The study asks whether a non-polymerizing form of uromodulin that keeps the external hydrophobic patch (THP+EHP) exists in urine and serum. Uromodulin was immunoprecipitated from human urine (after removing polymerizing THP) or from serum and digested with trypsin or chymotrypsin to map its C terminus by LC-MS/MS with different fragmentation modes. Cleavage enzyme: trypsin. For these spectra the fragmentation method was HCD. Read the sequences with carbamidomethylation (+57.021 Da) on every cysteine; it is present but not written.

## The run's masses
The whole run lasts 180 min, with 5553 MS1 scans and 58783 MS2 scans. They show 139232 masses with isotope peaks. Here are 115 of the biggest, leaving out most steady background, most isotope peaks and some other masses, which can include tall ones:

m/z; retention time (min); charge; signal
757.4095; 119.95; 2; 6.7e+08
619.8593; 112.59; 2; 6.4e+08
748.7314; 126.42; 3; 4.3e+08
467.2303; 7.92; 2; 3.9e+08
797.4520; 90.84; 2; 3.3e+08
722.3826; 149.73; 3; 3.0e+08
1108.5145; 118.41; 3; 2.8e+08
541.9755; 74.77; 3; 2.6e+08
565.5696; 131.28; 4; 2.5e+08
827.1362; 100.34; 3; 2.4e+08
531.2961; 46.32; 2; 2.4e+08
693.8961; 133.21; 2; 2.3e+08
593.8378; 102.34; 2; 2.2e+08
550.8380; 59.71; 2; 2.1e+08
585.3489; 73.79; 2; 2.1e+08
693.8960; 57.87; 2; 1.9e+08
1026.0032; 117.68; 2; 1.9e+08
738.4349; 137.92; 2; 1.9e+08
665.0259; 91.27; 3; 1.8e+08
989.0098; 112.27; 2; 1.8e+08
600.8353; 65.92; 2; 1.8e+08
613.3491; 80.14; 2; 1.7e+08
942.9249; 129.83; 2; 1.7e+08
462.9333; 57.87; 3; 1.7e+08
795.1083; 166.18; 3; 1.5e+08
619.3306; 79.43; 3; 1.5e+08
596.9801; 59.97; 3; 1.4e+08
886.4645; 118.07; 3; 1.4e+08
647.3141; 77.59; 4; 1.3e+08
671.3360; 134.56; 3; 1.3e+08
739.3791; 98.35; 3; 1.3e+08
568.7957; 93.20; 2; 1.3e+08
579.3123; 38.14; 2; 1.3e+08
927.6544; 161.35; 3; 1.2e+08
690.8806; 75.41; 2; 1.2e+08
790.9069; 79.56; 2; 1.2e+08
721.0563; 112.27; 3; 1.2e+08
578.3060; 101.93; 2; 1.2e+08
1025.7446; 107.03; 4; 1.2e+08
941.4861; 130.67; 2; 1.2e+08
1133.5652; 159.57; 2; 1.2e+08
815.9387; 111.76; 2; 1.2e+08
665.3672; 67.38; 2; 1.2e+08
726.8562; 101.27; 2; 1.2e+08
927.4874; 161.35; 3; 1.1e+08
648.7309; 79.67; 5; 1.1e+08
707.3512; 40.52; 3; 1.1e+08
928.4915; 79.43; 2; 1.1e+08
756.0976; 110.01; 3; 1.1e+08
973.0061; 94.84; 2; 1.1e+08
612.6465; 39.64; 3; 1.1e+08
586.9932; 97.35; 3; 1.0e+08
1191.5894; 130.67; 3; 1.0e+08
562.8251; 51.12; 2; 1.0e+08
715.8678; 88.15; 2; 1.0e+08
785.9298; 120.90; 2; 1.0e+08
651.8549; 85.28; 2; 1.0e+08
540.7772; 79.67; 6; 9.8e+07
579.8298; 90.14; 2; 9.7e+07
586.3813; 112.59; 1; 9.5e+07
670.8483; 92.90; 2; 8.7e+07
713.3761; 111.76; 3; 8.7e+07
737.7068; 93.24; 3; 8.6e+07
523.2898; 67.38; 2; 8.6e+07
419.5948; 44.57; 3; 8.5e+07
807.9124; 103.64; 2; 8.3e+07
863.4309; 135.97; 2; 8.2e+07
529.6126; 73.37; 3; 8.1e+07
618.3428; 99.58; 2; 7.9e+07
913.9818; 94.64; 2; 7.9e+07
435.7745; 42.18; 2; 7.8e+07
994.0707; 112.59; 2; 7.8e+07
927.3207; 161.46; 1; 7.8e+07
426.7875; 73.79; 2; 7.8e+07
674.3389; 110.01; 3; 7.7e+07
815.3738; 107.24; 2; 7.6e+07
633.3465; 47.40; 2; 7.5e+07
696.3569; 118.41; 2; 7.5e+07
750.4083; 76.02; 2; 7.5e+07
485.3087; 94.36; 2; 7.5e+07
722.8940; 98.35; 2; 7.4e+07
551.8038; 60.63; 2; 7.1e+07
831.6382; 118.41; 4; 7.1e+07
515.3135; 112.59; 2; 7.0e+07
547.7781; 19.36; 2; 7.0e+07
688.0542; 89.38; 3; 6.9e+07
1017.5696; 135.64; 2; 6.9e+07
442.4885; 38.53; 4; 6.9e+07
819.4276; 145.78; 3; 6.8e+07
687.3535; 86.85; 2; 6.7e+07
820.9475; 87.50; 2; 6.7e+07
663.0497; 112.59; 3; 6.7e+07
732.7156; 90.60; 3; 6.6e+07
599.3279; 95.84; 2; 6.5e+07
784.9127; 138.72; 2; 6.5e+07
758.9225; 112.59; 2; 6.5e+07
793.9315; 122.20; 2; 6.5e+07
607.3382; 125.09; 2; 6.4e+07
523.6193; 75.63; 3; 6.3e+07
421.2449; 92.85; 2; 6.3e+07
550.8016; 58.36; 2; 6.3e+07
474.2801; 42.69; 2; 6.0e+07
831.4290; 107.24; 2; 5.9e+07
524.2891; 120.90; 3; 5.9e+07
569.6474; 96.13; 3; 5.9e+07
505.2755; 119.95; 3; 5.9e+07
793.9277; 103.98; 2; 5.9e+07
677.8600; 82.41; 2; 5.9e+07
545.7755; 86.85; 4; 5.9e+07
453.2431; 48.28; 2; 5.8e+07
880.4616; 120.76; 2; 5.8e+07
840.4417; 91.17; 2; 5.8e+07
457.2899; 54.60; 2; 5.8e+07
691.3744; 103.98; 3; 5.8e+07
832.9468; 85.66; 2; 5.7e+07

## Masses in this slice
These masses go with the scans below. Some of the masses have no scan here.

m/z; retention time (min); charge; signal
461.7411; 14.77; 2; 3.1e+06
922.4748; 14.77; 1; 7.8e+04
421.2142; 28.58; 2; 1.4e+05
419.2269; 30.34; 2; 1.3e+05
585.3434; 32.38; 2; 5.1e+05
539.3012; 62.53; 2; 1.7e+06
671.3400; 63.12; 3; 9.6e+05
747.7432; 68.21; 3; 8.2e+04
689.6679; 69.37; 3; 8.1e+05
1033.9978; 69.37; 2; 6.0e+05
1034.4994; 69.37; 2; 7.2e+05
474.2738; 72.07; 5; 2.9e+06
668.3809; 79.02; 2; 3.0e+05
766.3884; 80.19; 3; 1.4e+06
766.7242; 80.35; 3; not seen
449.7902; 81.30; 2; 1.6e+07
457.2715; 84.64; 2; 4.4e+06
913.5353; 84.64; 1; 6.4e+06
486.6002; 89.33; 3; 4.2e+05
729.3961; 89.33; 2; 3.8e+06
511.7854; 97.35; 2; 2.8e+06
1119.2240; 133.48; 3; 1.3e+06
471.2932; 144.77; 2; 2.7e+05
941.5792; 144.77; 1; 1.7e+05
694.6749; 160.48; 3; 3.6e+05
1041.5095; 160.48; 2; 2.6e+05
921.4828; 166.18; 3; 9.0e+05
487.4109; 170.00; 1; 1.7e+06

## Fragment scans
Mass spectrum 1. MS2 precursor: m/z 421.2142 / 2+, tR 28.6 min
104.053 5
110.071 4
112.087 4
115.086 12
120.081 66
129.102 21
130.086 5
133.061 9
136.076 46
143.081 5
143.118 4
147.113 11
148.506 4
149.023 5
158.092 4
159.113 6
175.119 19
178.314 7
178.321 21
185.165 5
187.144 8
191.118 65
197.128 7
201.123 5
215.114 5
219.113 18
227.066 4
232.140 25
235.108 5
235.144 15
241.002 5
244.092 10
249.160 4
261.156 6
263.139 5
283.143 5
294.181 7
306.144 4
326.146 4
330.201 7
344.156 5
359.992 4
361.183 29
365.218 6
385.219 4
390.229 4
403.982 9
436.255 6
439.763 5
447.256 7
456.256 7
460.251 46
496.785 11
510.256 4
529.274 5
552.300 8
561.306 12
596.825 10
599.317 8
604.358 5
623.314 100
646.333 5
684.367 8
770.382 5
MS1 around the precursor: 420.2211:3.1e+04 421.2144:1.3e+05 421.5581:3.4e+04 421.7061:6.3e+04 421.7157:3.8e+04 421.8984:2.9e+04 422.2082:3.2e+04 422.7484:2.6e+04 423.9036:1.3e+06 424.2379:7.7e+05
Peak identities:
imm. R-NH3 112.087
imm. F 120.081
imm. Y 136.076
y1-NH3 158.092
y1 175.119
a2 191.118
y2-NH3 215.114
b2 219.113
y2 232.140
int YV-CO 235.144
int YV 263.139
y3-NH3 344.156
y3 361.183
y4 460.251
y5 623.314
y6 770.382
Matches:
* AFYVEGR (99%)
Apparently also in the isolation window: VREALDMSVNK, charge 3, m/z 421.22; its peaks: y1 147.113, y2 261.156, b3 385.219, y4 447.256, b4 456.256, b6 684.367

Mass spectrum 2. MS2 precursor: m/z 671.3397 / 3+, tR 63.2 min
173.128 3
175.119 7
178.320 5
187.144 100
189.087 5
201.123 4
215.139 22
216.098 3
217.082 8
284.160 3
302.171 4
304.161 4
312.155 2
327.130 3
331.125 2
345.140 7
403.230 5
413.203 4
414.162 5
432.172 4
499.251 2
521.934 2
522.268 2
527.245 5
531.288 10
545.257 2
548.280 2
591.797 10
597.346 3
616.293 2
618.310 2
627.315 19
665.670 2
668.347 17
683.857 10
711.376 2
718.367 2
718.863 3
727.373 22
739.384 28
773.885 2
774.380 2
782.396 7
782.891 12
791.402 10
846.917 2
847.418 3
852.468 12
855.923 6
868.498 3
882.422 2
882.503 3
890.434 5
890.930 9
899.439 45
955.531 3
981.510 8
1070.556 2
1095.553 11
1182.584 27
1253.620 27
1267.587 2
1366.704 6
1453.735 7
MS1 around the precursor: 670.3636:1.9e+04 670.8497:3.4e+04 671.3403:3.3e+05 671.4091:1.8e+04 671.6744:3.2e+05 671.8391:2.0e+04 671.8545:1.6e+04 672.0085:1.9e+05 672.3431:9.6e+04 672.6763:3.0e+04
Peak identities:
int IS-CO 173.128
y1 175.119
a2 187.144
int SE-CO 189.087
int IS 201.123
b2 215.139
int QS 216.098
int SE 217.082
b3-H2O 284.160
b3 302.171
y2 304.161
int SEQ-H2O 327.130
int SNE 331.125
int SEQ 345.140
y3 403.230
b4-H2O 413.203
int SEQS 432.172
y4 531.288
y9²⁺ 548.280
y10²⁺ 591.797
y11-H2O²⁺ 618.310
y11²⁺ 627.315
precursor-NH3³⁺ 665.670
y5 668.347
y12²⁺ 683.857
y13-H2O²⁺ 718.367
y13-NH3²⁺ 718.863
y13²⁺ 727.373
y6 739.384
y14-H2O²⁺ 782.396
y14-NH3²⁺ 782.891
y14²⁺ 791.402
y15-H2O²⁺ 846.917
y15-H2O²⁺ 13C 847.418
y7 852.468
y15²⁺ 855.923
y16-H2O²⁺ 890.434
y16-NH3²⁺ 890.930
y16²⁺ 899.439
y8 981.510
y9 1095.553
y10 1182.584
y11 1253.620
y12 1366.704
y13 1453.735
Matches:
* TISEQSLASNEIAHQVER (99%)

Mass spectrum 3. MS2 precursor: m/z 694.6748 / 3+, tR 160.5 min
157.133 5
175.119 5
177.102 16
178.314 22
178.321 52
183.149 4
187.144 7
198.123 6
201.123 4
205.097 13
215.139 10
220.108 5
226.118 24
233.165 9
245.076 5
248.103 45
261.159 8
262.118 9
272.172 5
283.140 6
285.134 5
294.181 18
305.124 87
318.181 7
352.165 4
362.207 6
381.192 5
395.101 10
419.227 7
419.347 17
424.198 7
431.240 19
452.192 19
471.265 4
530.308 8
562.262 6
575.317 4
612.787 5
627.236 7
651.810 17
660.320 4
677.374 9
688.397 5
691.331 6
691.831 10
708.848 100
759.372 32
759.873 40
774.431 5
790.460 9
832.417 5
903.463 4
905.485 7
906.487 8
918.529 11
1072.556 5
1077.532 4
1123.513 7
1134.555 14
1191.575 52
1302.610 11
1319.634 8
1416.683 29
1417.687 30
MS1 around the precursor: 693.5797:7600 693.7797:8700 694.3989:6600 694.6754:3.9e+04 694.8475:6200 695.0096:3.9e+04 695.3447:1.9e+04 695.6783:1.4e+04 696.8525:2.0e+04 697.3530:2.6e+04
Peak identities:
int FG-CO 177.102
int IT-CO 187.144
int PQ-CO 198.123
int FG 205.097
int IT 215.139
a2 220.108
int PQ 226.118
int FI-CO 233.165
b2 248.103
int FI 261.159
int PQG 283.140
int HF 285.134
y2 294.181
b3 305.124
int GFI 318.181
int FGF 352.165
int FIT 362.207
int GFIT 419.227
a4 424.198
y3 431.240
b4 452.192
y4 530.308
y12-NH3²⁺ 651.810
y12²⁺ 660.320
y5 677.374
y13²⁺ 708.848
y14²⁺ 759.372
y14²⁺ 13C 759.873
y6 790.460
y7 905.485
y7 13C 906.487
y9 1077.532
y10 1134.555
y11 1191.575
y12-NH3 1302.610
y12 1319.634
y13 1416.683
y13 13C 1417.687
Matches:
* [Carbamyl]-GFGFITPQGGGDDLFVHFK (85%)

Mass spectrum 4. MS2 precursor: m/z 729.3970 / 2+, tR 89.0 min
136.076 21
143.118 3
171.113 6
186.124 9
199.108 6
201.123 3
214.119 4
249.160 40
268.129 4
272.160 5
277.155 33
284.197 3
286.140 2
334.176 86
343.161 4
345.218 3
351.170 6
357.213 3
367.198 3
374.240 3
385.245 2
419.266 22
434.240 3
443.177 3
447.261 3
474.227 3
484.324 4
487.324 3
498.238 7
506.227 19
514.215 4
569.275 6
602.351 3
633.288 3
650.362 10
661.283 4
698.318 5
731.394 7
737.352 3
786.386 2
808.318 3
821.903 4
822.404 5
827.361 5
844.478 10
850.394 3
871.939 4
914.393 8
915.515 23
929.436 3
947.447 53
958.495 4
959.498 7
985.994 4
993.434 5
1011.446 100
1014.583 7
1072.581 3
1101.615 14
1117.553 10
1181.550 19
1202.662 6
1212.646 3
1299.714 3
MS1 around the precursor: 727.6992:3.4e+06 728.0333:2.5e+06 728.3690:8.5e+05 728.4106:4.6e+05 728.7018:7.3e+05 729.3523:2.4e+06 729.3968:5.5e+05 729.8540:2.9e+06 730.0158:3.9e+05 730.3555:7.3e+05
Peak identities:
y3-NH3 357.213
y3 374.240
y4 487.324
y5 602.351
y12²⁺ 650.362
y6 731.394
y7 844.478
y8 915.515
y9 1014.583
y10 1101.615
y11 1202.662
y12 1299.714
Matches:
* GTPTSVALEDLNLK (99%)
Apparently also in the isolation window: YLGLPSEEAFM[Oxidation]GK, charge 2, m/z 729.35; its peaks: b2 277.155, b3 334.176, y3 351.170, b4 447.261, y4 498.238, y5 569.275, y6 698.318, y7 827.361, y8 914.393, y9 1011.446, y11 1181.550

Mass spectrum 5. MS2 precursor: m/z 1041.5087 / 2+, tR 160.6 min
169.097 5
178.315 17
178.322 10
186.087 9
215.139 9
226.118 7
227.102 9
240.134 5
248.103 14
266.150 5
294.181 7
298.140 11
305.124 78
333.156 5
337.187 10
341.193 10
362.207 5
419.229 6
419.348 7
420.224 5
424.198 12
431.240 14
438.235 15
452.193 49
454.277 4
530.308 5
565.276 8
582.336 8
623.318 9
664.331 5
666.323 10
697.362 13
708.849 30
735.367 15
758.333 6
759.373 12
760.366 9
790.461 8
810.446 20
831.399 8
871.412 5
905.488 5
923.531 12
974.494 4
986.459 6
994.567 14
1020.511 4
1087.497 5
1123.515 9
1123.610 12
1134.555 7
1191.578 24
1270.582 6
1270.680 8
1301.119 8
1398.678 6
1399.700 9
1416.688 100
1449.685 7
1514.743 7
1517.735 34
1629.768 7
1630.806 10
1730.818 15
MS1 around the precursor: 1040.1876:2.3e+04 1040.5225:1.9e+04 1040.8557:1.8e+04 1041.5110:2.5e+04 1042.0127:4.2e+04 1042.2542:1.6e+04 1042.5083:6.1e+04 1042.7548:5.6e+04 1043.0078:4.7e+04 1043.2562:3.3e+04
The same neutral mass as scan 3, at another charge and at about the same time. Recurring here: that scan's y4, y6, y7, y10, y11, y13, y13²⁺ and y14²⁺.
Peak identities:
int QG 186.087
int IT 215.139
int PQ 226.118
b2 248.103
y2 294.181
b3 305.124
int FIT 362.207
int GFIT 419.229
a4 424.198
y3 431.240
b4 452.193
y4 530.308
b5 565.276
b6 666.323
y13²⁺ 708.849
y14²⁺ 759.373
y6 790.461
y7 905.488
y8 1020.511
y10 1134.555
y11 1191.578
y13-H2O 1398.678
y13 1416.688
y14 1517.735
Matches:
* [Carbamyl]-GFGFITPQGGGDDLFVHFK (90%)

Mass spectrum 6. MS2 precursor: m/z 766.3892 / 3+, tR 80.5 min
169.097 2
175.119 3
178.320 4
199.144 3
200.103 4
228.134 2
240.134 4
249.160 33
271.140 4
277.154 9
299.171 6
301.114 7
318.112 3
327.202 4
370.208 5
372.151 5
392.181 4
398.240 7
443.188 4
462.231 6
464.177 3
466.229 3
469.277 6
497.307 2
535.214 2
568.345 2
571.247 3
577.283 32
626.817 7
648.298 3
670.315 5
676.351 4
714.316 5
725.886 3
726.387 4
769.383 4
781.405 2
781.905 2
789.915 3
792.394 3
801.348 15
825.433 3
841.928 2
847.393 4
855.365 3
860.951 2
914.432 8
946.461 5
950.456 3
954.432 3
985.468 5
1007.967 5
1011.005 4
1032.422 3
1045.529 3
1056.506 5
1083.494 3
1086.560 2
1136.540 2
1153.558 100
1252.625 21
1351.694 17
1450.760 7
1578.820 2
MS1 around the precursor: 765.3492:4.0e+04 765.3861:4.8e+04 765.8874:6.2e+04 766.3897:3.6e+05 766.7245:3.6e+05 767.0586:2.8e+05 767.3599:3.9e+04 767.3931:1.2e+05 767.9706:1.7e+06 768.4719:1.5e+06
Peak identities:
int PA 169.097
y1 175.119
int VV 199.144
int QA 200.103
int QV 228.134
int PAA 240.134
a2 249.160
int QAA 271.140
b2 277.154
int AQV 299.171
int DGQ 301.114
int QVV 327.202
int AAQV 370.208
int DGQA 372.151
b3 392.181
int AQVV 398.240
y4 462.231
y11²⁺ 577.283
y12²⁺ 626.817
b6 648.298
y13²⁺ 676.351
y6 714.316
y14²⁺ 725.886
y14²⁺ 13C 726.387
y15-NH3²⁺ 781.405
y15-NH3²⁺ 13C 781.905
y15²⁺ 789.915
y7 801.348
y16²⁺ 825.433
b8 847.393
b17²⁺ 860.951
y8 914.432
b9 946.461
y9 985.468
y20²⁺ 1011.005
b10 1045.529
y10 1056.506
y11-NH3 1136.540
y11 1153.558
y12 1252.625
y13 1351.694
y14 1450.760
y15 1578.820
Matches:
* YIDGQAAQVVVPAAISHDASER (99%)

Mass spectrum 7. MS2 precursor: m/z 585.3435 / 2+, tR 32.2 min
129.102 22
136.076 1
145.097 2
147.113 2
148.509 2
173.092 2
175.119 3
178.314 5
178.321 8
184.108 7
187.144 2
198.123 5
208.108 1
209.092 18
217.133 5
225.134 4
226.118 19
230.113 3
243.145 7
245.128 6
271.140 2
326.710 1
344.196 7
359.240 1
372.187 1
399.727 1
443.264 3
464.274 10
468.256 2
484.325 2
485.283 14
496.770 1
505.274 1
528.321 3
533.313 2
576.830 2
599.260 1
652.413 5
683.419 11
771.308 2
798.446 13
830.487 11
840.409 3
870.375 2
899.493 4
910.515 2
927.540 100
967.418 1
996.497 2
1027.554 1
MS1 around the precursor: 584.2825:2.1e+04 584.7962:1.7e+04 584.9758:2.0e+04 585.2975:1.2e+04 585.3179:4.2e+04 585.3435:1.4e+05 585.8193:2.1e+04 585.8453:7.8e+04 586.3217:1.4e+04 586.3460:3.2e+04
Peak identities:
y1 175.119
int PF-CO 217.133
b2-H2O 225.134
b2-NH3 226.118
b2 243.145
int PF 245.128
int PFV 344.196
int PFVV 443.264
y8²⁺ 464.274
y4-NH3 468.256
y4 485.283
y9²⁺ 528.321
precursor-NH3²⁺ 576.830
y6 683.419
y7 830.487
y8-NH3 910.515
y8 927.540
Matches:
* NKPFVVPVNR (99%)

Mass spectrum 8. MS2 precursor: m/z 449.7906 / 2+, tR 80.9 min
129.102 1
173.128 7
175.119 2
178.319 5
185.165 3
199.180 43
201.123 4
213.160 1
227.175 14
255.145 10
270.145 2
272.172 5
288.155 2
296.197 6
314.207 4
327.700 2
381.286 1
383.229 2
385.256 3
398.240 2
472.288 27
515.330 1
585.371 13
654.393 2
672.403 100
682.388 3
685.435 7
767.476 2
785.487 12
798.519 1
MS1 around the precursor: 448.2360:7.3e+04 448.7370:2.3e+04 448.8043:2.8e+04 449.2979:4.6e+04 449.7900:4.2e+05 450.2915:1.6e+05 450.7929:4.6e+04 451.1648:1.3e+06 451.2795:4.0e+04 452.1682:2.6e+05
Peak identities:
int LS-CO 173.128
y1 175.119
a2 199.180
int LS 201.123
b2 227.175
y2-NH3 255.145
int SIS-H2O 270.145
y2 272.172
int SIS 288.155
b3-H2O 296.197
b3 314.207
y6-H2O²⁺ 327.700
y3 385.256
y4 472.288
y5 585.371
y6-H2O 654.393
y6 672.403
y7-H2O 767.476
y7 785.487
Matches:
* LLSISLPR (99%)

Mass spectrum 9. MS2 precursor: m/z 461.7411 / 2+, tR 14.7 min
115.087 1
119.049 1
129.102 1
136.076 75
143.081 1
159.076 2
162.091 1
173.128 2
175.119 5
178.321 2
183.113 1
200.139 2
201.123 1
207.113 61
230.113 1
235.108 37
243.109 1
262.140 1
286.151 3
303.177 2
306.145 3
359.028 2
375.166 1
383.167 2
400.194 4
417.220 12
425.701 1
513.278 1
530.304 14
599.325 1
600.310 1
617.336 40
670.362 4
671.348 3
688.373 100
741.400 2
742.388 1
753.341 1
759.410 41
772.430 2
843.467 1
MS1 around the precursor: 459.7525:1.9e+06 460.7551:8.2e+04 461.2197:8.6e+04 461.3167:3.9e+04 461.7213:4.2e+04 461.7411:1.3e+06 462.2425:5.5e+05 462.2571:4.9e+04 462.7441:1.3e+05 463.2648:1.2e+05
Peak identities:
int AA-CO 115.087
imm. Y 136.076
int AA 143.081
int AS 159.076
int SL-CO 173.128
y1 175.119
int SL-H2O 183.113
int SL 201.123
a2 207.113
int AAS 230.113
b2 235.108
int NQ 243.109
y2-NH3 286.151
y2 303.177
b3 306.145
b4-H2O 375.166
y3-NH3 400.194
y3 417.220
y4-NH3 513.278
y4 530.304
y5-H2O 599.325
y5-NH3 600.310
y5 617.336
y6-H2O 670.362
y6-NH3 671.348
y6 688.373
y7-H2O 741.400
y7-NH3 742.388
y7 759.410
Matches:
* YAASLNQR (99%)

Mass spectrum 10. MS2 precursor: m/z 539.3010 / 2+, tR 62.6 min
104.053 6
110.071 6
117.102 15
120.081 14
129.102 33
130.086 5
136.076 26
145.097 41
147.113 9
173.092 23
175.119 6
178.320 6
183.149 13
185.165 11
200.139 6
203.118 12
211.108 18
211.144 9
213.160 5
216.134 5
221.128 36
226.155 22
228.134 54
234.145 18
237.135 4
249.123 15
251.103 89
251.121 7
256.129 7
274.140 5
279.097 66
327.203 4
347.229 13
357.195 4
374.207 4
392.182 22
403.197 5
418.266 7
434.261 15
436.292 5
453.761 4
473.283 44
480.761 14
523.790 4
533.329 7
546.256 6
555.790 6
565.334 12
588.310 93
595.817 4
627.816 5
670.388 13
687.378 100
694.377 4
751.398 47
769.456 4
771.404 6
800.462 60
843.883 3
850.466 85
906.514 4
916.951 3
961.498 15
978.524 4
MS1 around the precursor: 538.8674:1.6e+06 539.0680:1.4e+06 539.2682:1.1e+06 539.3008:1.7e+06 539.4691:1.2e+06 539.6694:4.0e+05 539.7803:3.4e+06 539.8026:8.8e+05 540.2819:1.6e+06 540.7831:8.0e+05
Peak identities:
imm. F 120.081
y1-H2O 129.102
y1-NH3 130.086
y1 147.113
a2 200.139
b2-NH3 211.108
b2 228.134
b3 327.203
y3 347.229
y4 418.266
y9-H2O²⁺ 480.761
y5 565.334
y6 694.377
y7 751.398
y8 850.466
y9-NH3 961.498
y9 978.524
Matches:
* VQVGEFASLK (90%)
* VQVGEFALSK (5%)
Apparently also in the isolation window: TATFMPKPLYGDNGSGM[Oxidation]HVHVSISK, charge 5, m/z 538.87; its peaks: b2 173.092, y2 234.145, b3 274.140, y4 434.261, y5 533.329, y6 670.388, y7 769.456, y8 906.514

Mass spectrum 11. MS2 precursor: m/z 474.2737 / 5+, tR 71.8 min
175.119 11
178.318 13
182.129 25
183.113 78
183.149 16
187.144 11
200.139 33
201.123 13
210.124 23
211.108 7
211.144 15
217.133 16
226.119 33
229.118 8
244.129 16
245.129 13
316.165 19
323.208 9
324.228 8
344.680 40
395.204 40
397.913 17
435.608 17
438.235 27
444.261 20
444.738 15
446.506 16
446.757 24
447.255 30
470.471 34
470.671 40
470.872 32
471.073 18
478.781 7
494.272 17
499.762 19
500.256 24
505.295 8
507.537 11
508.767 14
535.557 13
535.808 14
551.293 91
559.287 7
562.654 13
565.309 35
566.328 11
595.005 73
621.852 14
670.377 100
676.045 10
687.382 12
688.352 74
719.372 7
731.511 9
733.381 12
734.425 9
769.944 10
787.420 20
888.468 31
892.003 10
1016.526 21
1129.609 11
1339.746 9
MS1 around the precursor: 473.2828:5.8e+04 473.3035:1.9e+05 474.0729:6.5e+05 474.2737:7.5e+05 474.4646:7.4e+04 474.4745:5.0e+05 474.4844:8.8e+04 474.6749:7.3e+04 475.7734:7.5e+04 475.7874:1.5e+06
Peak identities:
y1 175.119
int TV-H2O 183.113
int PL-CO 183.149
a2 200.139
int TV 201.123
b2-H2O 210.124
b2-NH3 211.108
int PL 211.144
int PF-CO 217.133
int ID 229.118
int DK 244.129
int PF 245.129
int PFA 316.165
b3-H2O 323.208
int PLL 324.228
y6²⁺ 344.680
y3 395.204
b4-H2O 438.235
int KPFA 444.261
y8²⁺ 444.738
y12³⁺ 447.255
precursor-H2O⁵⁺ 470.471
precursor-NH3⁵⁺ 470.671
precursor-NH3⁵⁺ 13C 470.872
precursor-NH3⁵⁺ 13C2 471.073
y4 494.272
y9-H2O²⁺ 499.762
y9-NH3²⁺ 500.256
b9-H2O²⁺ 505.295
y9²⁺ 508.767
y5 551.293
y15³⁺ 562.654
y10²⁺ 565.309
b5-H2O 566.328
y16³⁺ 595.005
y11²⁺ 621.852
y12²⁺ 670.377
y18³⁺ 676.045
y6 688.352
y13²⁺ 734.425
y14²⁺ 769.944
y7 787.420
y8 888.468
y16²⁺ 892.003
y9 1016.526
y10 1129.609
y12 1339.746
Matches:
* QVIDKPFAKPLLQTVHGVGYR at M+1 (99%)

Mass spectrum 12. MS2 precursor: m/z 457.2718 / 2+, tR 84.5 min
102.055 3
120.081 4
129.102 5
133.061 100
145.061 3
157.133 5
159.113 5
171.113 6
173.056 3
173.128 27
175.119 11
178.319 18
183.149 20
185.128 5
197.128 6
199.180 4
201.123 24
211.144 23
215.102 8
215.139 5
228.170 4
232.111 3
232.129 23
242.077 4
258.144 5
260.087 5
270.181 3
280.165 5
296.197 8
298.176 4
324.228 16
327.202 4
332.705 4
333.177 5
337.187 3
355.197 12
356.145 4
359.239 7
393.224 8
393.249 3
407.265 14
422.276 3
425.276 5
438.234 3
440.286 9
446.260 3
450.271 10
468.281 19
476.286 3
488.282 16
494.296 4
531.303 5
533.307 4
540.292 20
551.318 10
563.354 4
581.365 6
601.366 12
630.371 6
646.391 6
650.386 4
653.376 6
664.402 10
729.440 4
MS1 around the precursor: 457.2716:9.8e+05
Peak identities:
y1 133.061
b2 171.113
y2-NH3 215.102
y2 232.129
b3 258.144
int SPI-H2O 280.165
int SPI 298.176
int PIL 324.228
a4 327.202
y3 333.177
b4-H2O 337.187
b4 355.197
int PILT 425.276
a5 440.286
y4 446.260
b5-H2O 450.271
b5 468.281
b6-H2O 563.354
b6 581.365
b7-H2O 664.402
Matches:
* LGSPILTVN (99%)

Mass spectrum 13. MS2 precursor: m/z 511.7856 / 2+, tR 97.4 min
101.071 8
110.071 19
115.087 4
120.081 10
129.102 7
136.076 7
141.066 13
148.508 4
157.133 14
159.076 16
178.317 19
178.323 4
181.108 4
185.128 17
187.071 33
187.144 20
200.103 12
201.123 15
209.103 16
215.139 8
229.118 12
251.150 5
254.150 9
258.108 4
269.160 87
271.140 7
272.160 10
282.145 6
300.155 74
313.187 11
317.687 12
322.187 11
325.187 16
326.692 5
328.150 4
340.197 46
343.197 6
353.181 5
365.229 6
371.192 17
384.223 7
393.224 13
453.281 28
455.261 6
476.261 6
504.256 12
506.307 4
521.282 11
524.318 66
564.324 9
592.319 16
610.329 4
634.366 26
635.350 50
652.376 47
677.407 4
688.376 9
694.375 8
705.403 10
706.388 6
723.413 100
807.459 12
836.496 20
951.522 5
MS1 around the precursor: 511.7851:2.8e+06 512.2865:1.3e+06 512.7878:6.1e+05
Peak identities:
imm. Q 101.071
imm. H 110.071
int LA-CO 157.133
a2 159.076
int AH-CO 181.108
int LA 185.128
b2 187.071
int AQ 200.103
int DL-CO 201.123
int AH 209.103
int DL 229.118
y2-H2O 251.150
y2 269.160
int AQA 271.140
a3 272.160
b3-H2O 282.145
b3 300.155
int LAQ 313.187
y3-H2O 322.187
y6²⁺ 326.692
y3 340.197
a4 343.197
b4-H2O 353.181
b4 371.192
int LAQA 384.223
int ALAH 393.224
y4 453.281
y9²⁺ 476.261
y5 524.318
y6-NH3 635.350
y6 652.376
y7-NH3 706.388
y7 723.413
y8 836.496
y9 951.522
Matches:
* ADLAQALAHI (99%)

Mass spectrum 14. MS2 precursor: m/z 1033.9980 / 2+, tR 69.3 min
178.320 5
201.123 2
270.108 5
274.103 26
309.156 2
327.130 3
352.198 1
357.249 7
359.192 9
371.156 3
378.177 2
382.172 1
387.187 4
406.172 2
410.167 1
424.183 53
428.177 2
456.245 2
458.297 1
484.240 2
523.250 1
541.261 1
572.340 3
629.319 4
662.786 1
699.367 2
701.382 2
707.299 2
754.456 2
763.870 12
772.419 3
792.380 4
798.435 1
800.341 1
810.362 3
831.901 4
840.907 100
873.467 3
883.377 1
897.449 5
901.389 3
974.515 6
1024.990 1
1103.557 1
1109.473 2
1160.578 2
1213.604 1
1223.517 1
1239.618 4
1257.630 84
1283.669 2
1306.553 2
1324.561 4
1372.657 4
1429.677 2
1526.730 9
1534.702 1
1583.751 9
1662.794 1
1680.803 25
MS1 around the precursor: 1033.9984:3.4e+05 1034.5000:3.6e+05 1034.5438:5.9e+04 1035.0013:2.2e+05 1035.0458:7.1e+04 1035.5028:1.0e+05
Peak identities:
int PGD 270.108
b3 274.103
int PGPG 309.156
int GPGD 327.130
y3 357.249
a4 359.192
b4 387.187
int PGPGD 424.183
a5 456.245
y4 458.297
b5 484.240
b6-H2O 523.250
b6 541.261
y5 572.340
y12²⁺ 629.319
y6 701.382
y15²⁺ 763.870
y7 772.419
y16²⁺ 792.380
b9 810.362
y17-H2O²⁺ 831.901
y17²⁺ 840.907
y8 873.467
y18²⁺ 897.449
y9 974.515
precursor-H2O²⁺ 1024.990
y10 1103.557
y11 1160.578
y12-H2O 1239.618
y12 1257.630
y13 1372.657
y14 1429.677
y15 1526.730
y16 1583.751
y17-H2O 1662.794
y17 1680.803
Matches:
* TGDIPGPGDPGETTAENTPLK (50%)
* TGDLPGPGDPGETTAENTPLK (50%)

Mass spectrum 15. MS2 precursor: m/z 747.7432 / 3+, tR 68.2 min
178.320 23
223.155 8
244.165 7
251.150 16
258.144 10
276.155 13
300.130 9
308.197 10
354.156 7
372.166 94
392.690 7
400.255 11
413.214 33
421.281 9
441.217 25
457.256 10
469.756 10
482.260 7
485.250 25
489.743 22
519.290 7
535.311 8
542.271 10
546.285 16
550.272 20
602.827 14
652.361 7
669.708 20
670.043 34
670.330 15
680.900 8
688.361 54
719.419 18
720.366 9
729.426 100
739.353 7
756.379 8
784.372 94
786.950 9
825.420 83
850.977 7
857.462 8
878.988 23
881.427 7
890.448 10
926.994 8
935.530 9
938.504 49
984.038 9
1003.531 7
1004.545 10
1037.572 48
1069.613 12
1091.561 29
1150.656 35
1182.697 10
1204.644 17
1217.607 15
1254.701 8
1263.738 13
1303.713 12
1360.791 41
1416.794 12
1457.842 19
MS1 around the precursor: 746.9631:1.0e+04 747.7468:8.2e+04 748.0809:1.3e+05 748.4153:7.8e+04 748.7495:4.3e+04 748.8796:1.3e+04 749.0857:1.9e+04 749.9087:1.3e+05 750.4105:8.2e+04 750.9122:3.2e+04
Peak identities:
int HL-CO 223.155
int HL 251.150
y2-H2O 258.144
y2 276.155
int GNQ 300.130
int PPI 308.197
b3-H2O 354.156
b3 372.166
b8²⁺ 392.690
y7²⁺ 413.214
int PPII 421.281
b9²⁺ 441.217
a4 457.256
y8²⁺ 469.756
b4 485.250
b10²⁺ 489.743
y9²⁺ 519.290
b5 542.271
b11²⁺ 546.285
b12²⁺ 602.827
b13²⁺ 652.361
y19³⁺ 669.708
y19³⁺ 13C 670.043
b7 670.330
y12²⁺ 680.900
y6 688.361
y13²⁺ 729.426
a8 756.379
b8 784.372
y7 825.420
y17²⁺ 878.988
b9 881.427
b18²⁺ 926.994
y18²⁺ 935.530
y8 938.504
y9 1037.572
b11 1091.561
y10 1150.656
b12 1204.644
y11 1263.738
b13 1303.713
y12 1360.791
b14 1416.794
y13 1457.842
Matches:
* YAHLGGANPPIIVIHGNQIEK (99%)

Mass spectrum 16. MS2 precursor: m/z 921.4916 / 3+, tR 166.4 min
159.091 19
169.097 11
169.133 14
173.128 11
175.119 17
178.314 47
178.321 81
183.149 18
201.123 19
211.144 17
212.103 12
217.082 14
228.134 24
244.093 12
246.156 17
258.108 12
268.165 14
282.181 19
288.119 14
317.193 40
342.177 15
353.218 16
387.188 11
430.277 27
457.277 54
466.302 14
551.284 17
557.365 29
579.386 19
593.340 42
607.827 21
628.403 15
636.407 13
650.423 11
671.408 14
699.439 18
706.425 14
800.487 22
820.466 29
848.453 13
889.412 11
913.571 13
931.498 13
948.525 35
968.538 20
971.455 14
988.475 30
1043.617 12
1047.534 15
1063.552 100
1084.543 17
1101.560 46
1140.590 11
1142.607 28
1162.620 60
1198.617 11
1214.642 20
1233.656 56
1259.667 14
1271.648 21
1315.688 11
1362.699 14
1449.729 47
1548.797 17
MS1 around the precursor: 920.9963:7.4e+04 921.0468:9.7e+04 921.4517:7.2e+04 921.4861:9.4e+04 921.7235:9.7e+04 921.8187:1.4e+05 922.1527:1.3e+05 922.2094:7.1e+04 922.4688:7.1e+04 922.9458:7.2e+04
Peak identities:
int SL-CO 173.128
y1 175.119
int SL 201.123
int TD 217.082
b2 228.134
int DQ 244.093
y2 246.156
int SEA 288.119
y3 317.193
b3 342.177
int VSEA 387.188
y4 430.277
y5 593.340
y6 706.425
y7 820.466
b8 889.412
y8-NH3 931.498
y8 948.525
b9-NH3 971.455
b9 988.475
y9 1063.552
b10-NH3 1084.543
b10 1101.560
y10 1162.620
b11 1214.642
y11 1233.656
y12 1362.699
y13 1449.729
y14 1548.797
Matches:
* LNNMSLTDVLIVSEAVDQNLYLAAR (90%)

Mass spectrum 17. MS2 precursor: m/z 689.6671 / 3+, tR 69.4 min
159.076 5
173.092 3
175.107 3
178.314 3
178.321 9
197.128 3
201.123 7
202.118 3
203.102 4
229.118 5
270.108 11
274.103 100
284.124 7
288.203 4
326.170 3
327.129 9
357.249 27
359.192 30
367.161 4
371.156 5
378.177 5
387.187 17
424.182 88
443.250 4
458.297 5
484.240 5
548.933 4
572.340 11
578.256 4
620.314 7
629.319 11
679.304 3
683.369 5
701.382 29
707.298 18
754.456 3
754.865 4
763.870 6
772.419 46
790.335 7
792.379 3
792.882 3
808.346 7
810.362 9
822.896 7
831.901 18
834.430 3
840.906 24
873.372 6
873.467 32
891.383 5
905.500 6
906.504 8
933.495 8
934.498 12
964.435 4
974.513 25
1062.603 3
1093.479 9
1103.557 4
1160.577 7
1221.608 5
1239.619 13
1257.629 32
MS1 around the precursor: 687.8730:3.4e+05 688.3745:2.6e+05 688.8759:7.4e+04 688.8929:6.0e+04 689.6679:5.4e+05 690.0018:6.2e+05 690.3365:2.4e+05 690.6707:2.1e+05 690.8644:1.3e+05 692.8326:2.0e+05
Peak identities:
b2 159.076
int TA 173.092
int TT-CO 175.107
int DI-CO 201.123
int TT 203.102
int DI 229.118
int PGD 270.108
b3 274.103
int PGE 284.124
int DIP 326.170
int GPGD 327.129
y3 357.249
a4 359.192
int PGDP 367.161
b4 387.187
int PGPGD 424.182
y4 458.297
b5 484.240
y5 572.340
y12²⁺ 629.319
y6-H2O 683.369
y6 701.382
y15-H2O²⁺ 754.865
y15²⁺ 763.870
y7 772.419
y16²⁺ 792.379
y16²⁺ 13C 792.882
b9 810.362
y17-H2O²⁺ 831.901
y17²⁺ 840.906
y8 873.467
b11 964.435
y9 974.513
b12 1093.479
y10 1103.557
y11 1160.577
y12-H2O 1239.619
y12 1257.629
Matches:
* TGDIPGPGDPGETTAENTPLK (50%)
* TGDLPGPGDPGETTAENTPLK (50%)

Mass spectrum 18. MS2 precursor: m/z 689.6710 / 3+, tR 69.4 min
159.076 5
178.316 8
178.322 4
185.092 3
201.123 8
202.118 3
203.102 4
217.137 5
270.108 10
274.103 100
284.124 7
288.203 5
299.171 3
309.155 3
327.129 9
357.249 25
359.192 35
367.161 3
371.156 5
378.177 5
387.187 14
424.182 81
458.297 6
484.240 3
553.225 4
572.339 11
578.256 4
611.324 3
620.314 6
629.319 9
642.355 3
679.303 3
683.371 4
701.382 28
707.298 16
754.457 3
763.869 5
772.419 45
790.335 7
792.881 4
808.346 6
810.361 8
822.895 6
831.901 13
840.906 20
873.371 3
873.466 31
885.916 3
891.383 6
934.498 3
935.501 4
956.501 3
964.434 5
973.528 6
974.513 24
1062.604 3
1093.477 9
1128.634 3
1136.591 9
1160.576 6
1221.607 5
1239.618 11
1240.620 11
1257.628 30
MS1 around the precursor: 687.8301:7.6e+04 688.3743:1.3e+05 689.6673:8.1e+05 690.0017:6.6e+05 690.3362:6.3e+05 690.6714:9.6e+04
Peak identities:
b2 159.076
int TT-H2O 185.092
int TT 203.102
int PGD 270.108
b3 274.103
int PGE 284.124
int PGPG 309.155
int GPGD 327.129
y3 357.249
a4 359.192
int PGDP 367.161
b4 387.187
int PGPGD 424.182
y4 458.297
b5 484.240
int PGDPGE 553.225
y5 572.339
y12²⁺ 629.319
y6-H2O 683.371
y6 701.382
y15²⁺ 763.869
y7 772.419
b9 810.361
y17-H2O²⁺ 831.901
y17²⁺ 840.906
y8 873.466
y9-H2O 956.501
b11 964.434
y9 974.513
b12 1093.477
y11 1160.576
y12-H2O 1239.618
y12-H2O 13C 1240.620
y12 1257.628
Matches:
* TGDIPGPGDPGETTAENTPLK (50%)
* TGDLPGPGDPGETTAENTPLK (50%)

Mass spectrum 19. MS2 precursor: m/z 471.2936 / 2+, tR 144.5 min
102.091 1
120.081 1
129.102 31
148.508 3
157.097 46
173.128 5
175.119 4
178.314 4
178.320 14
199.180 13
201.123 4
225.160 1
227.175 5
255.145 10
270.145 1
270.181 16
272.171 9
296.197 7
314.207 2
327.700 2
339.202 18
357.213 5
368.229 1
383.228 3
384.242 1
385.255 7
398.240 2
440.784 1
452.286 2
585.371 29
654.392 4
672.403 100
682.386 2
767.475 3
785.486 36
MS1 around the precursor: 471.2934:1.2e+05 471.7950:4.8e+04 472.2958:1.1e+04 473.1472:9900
Relative to scan 8, the neutral mass is about 43.01 Da heavier. Shared peaks include scan 8's y1, y2, y3, y5, y6 and y7. Shifted by that mass: scan 8's b2 to 270.181, b3 to 357.213.
Peak identities:
a1 129.102
b1 157.097
int LS-CO 173.128
y1 175.119
int LS 201.123
y2-NH3 255.145
b2 270.181
y2 272.171
int LSI-H2O 296.197
int LSI 314.207
y6-H2O²⁺ 327.700
b3-H2O 339.202
b3 357.213
y3-NH3 368.229
y7-H2O²⁺ 384.242
y3 385.255
b4-H2O 452.286
y5 585.371
y6-H2O 654.392
y6 672.403
y7 785.486
Matches:
* [Carbamyl]-LLSISLPR (85%)

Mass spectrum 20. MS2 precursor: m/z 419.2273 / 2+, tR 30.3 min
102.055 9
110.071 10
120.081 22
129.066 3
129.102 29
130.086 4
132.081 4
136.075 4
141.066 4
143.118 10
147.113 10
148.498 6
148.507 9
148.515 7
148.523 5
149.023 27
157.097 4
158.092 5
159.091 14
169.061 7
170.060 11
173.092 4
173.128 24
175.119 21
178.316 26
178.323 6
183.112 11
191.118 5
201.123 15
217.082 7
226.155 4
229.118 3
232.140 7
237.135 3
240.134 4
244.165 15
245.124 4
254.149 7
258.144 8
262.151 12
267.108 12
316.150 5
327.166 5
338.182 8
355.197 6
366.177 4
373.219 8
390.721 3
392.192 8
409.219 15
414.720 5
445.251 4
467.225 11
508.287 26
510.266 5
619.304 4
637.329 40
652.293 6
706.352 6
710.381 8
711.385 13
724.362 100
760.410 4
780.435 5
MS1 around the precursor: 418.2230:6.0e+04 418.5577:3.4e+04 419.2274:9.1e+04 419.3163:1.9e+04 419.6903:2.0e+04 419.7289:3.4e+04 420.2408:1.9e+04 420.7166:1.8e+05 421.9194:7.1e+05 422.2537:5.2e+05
Peak identities:
imm. E 102.055
imm. F 120.081
y1-NH3 158.092
a2 173.128
y1 175.119
b2-H2O 183.112
b2 201.123
int SE 217.082
int EV 229.118
y2-NH3 245.124
y2 262.151
int SEV 316.150
y3-NH3 392.192
y3 409.219
y4 508.287
y5 637.329
y6-H2O 706.352
y6 724.362
Matches:
* ISEVFSR (98%)

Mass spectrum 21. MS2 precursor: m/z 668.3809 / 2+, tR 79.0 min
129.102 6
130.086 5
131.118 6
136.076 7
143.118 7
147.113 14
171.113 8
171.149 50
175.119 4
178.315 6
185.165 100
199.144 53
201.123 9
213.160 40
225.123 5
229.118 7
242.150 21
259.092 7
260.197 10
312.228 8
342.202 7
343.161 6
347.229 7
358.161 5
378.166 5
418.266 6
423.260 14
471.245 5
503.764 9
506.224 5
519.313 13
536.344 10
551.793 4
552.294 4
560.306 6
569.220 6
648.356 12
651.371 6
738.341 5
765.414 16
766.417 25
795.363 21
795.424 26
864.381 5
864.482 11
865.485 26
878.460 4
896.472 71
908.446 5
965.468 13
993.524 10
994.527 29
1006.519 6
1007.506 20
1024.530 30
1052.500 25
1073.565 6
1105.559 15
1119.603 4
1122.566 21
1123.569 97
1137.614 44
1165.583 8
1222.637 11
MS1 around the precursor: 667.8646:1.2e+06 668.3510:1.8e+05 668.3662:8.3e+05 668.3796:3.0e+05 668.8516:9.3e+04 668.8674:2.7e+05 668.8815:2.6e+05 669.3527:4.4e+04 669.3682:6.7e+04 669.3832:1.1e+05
Peak identities:
y1-H2O 129.102
y1-NH3 130.086
y1 147.113
a2 171.149
b2 199.144
y2 260.197
b3 312.228
y3 347.229
int TFE 378.166
y4 418.266
b4-NH3 423.260
y9-H2O²⁺ 503.764
int QTFE 506.224
y5 519.313
y10-H2O²⁺ 560.306
y6 648.356
y7 795.424
y8-H2O 878.460
y8 896.472
y9-H2O 1006.519
y9-NH3 1007.506
y9 1024.530
y10-H2O 1119.603
y10 1137.614
Matches:
* VVLQTFETASLK (99%)
Apparently also in the isolation window: LVEEVNDLYIK, charge 2, m/z 667.86; its peaks: b2 213.160, b3 342.202, b4 471.245, y4 536.344, y5 651.371, y6 765.414, y7 864.482, y8 993.524, y9 1122.566

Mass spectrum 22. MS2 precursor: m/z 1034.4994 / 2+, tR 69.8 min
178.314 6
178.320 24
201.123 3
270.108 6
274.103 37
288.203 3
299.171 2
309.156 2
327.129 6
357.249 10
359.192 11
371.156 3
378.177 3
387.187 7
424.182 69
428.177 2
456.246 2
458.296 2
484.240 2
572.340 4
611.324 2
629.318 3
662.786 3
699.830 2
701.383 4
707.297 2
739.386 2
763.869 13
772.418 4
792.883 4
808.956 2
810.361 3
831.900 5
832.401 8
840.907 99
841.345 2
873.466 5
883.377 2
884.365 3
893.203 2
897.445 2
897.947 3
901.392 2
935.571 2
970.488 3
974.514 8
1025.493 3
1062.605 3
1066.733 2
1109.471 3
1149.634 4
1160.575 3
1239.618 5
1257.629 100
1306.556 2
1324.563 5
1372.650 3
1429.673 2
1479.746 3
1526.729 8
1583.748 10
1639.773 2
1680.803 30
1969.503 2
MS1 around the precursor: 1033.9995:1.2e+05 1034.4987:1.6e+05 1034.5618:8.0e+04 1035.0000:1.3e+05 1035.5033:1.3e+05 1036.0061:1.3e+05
Peak identities:
int PGD 270.108
b3 274.103
int PGPG 309.156
int GPGD 327.129
y3 357.249
a4 359.192
b4 387.187
int PGPGD 424.182
a5 456.246
y4 458.296
b5 484.240
y5 572.340
y12²⁺ 629.318
y6 701.383
y15²⁺ 763.869
y7 772.418
b9 810.361
y17-H2O²⁺ 831.900
y17-H2O²⁺ 13C 832.401
y17²⁺ 840.907
y8 873.466
y18²⁺ 897.445
y18²⁺ 13C 897.947
y9 974.514
y11 1160.575
y12-H2O 1239.618
y12 1257.629
y13 1372.650
y14 1429.673
y15 1526.729
y16 1583.748
y17 1680.803
Matches:
* TGDIPGPGDPGETTAENTPLK at M+1 (75%)
* TGDLPGPGDPGETTAENTPLK at M+1 (20%)

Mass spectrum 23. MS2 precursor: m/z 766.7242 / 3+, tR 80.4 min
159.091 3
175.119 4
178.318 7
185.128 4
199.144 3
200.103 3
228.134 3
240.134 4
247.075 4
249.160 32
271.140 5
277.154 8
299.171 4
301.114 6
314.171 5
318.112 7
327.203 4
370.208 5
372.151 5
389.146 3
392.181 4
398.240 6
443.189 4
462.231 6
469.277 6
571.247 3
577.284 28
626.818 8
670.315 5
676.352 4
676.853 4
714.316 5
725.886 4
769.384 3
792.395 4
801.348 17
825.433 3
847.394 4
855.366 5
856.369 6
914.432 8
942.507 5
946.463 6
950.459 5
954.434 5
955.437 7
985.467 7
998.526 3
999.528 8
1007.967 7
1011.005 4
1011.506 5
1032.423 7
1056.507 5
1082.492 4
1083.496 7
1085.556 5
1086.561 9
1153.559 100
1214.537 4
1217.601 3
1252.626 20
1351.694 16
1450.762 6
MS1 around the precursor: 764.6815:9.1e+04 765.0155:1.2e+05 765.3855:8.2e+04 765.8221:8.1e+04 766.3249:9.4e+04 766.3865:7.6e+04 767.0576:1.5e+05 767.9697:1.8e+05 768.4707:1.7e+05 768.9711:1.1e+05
Peak identities:
y1 175.119
int AI 185.128
int VV 199.144
int QA 200.103
int QV 228.134
int PAA 240.134
a2 249.160
int QAA 271.140
b2 277.154
int AQV 299.171
int DGQ 301.114
int QVV 327.203
int AAQV 370.208
int DGQA 372.151
b3 392.181
int AQVV 398.240
y4 462.231
y11²⁺ 577.284
y12²⁺ 626.818
y13²⁺ 676.352
y13²⁺ 13C 676.853
y6 714.316
y14²⁺ 725.886
y7 801.348
y16²⁺ 825.433
b8 847.394
y8 914.432
b9 946.463
y9 985.467
y20²⁺ 1011.005
y20²⁺ 13C 1011.506
y10 1056.507
y11 1153.559
y12 1252.626
y13 1351.694
y14 1450.762
Matches:
* YIDGQAAQVVVPAAISHDASER at M+1 (99%)

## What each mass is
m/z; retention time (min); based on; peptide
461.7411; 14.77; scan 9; YAASLNQR
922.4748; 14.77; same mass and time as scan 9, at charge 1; YAASLNQR
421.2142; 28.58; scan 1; AFYVEGR
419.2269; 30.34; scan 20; ISEVFSR
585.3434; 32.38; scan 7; NKPFVVPVNR
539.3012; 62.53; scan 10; VQVGEFASLK
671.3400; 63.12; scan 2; TISEQSLASNEIAHQVER
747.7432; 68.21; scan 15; YAHLGGANPPIIVIHGNQIEK
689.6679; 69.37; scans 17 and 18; TGDIPGPGDPGETTAENTPLK (I or L uncertain)
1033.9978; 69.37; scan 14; TGDIPGPGDPGETTAENTPLK (I or L uncertain)
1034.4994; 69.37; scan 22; TGDIPGPGDPGETTAENTPLK at M+1 (I or L uncertain)
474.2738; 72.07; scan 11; QVIDKPFAKPLLQTVHGVGYR at M+1
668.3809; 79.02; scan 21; VVLQTFETASLK
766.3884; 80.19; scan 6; YIDGQAAQVVVPAAISHDASER
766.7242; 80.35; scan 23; YIDGQAAQVVVPAAISHDASER at M+1
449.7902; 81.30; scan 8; LLSISLPR
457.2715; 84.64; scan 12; LGSPILTVN
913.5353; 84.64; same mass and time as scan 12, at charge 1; LGSPILTVN
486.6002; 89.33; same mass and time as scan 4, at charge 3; GTPTSVALEDLNLK
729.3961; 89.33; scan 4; GTPTSVALEDLNLK
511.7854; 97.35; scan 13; ADLAQALAHI
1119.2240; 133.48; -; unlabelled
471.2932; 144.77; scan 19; [Carbamyl]-LLSISLPR
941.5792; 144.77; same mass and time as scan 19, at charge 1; [Carbamyl]-LLSISLPR
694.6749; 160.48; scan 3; [Carbamyl]-GFGFITPQGGGDDLFVHFK
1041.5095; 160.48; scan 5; [Carbamyl]-GFGFITPQGGGDDLFVHFK
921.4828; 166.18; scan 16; LNNMSLTDVLIVSEAVDQNLYLAAR
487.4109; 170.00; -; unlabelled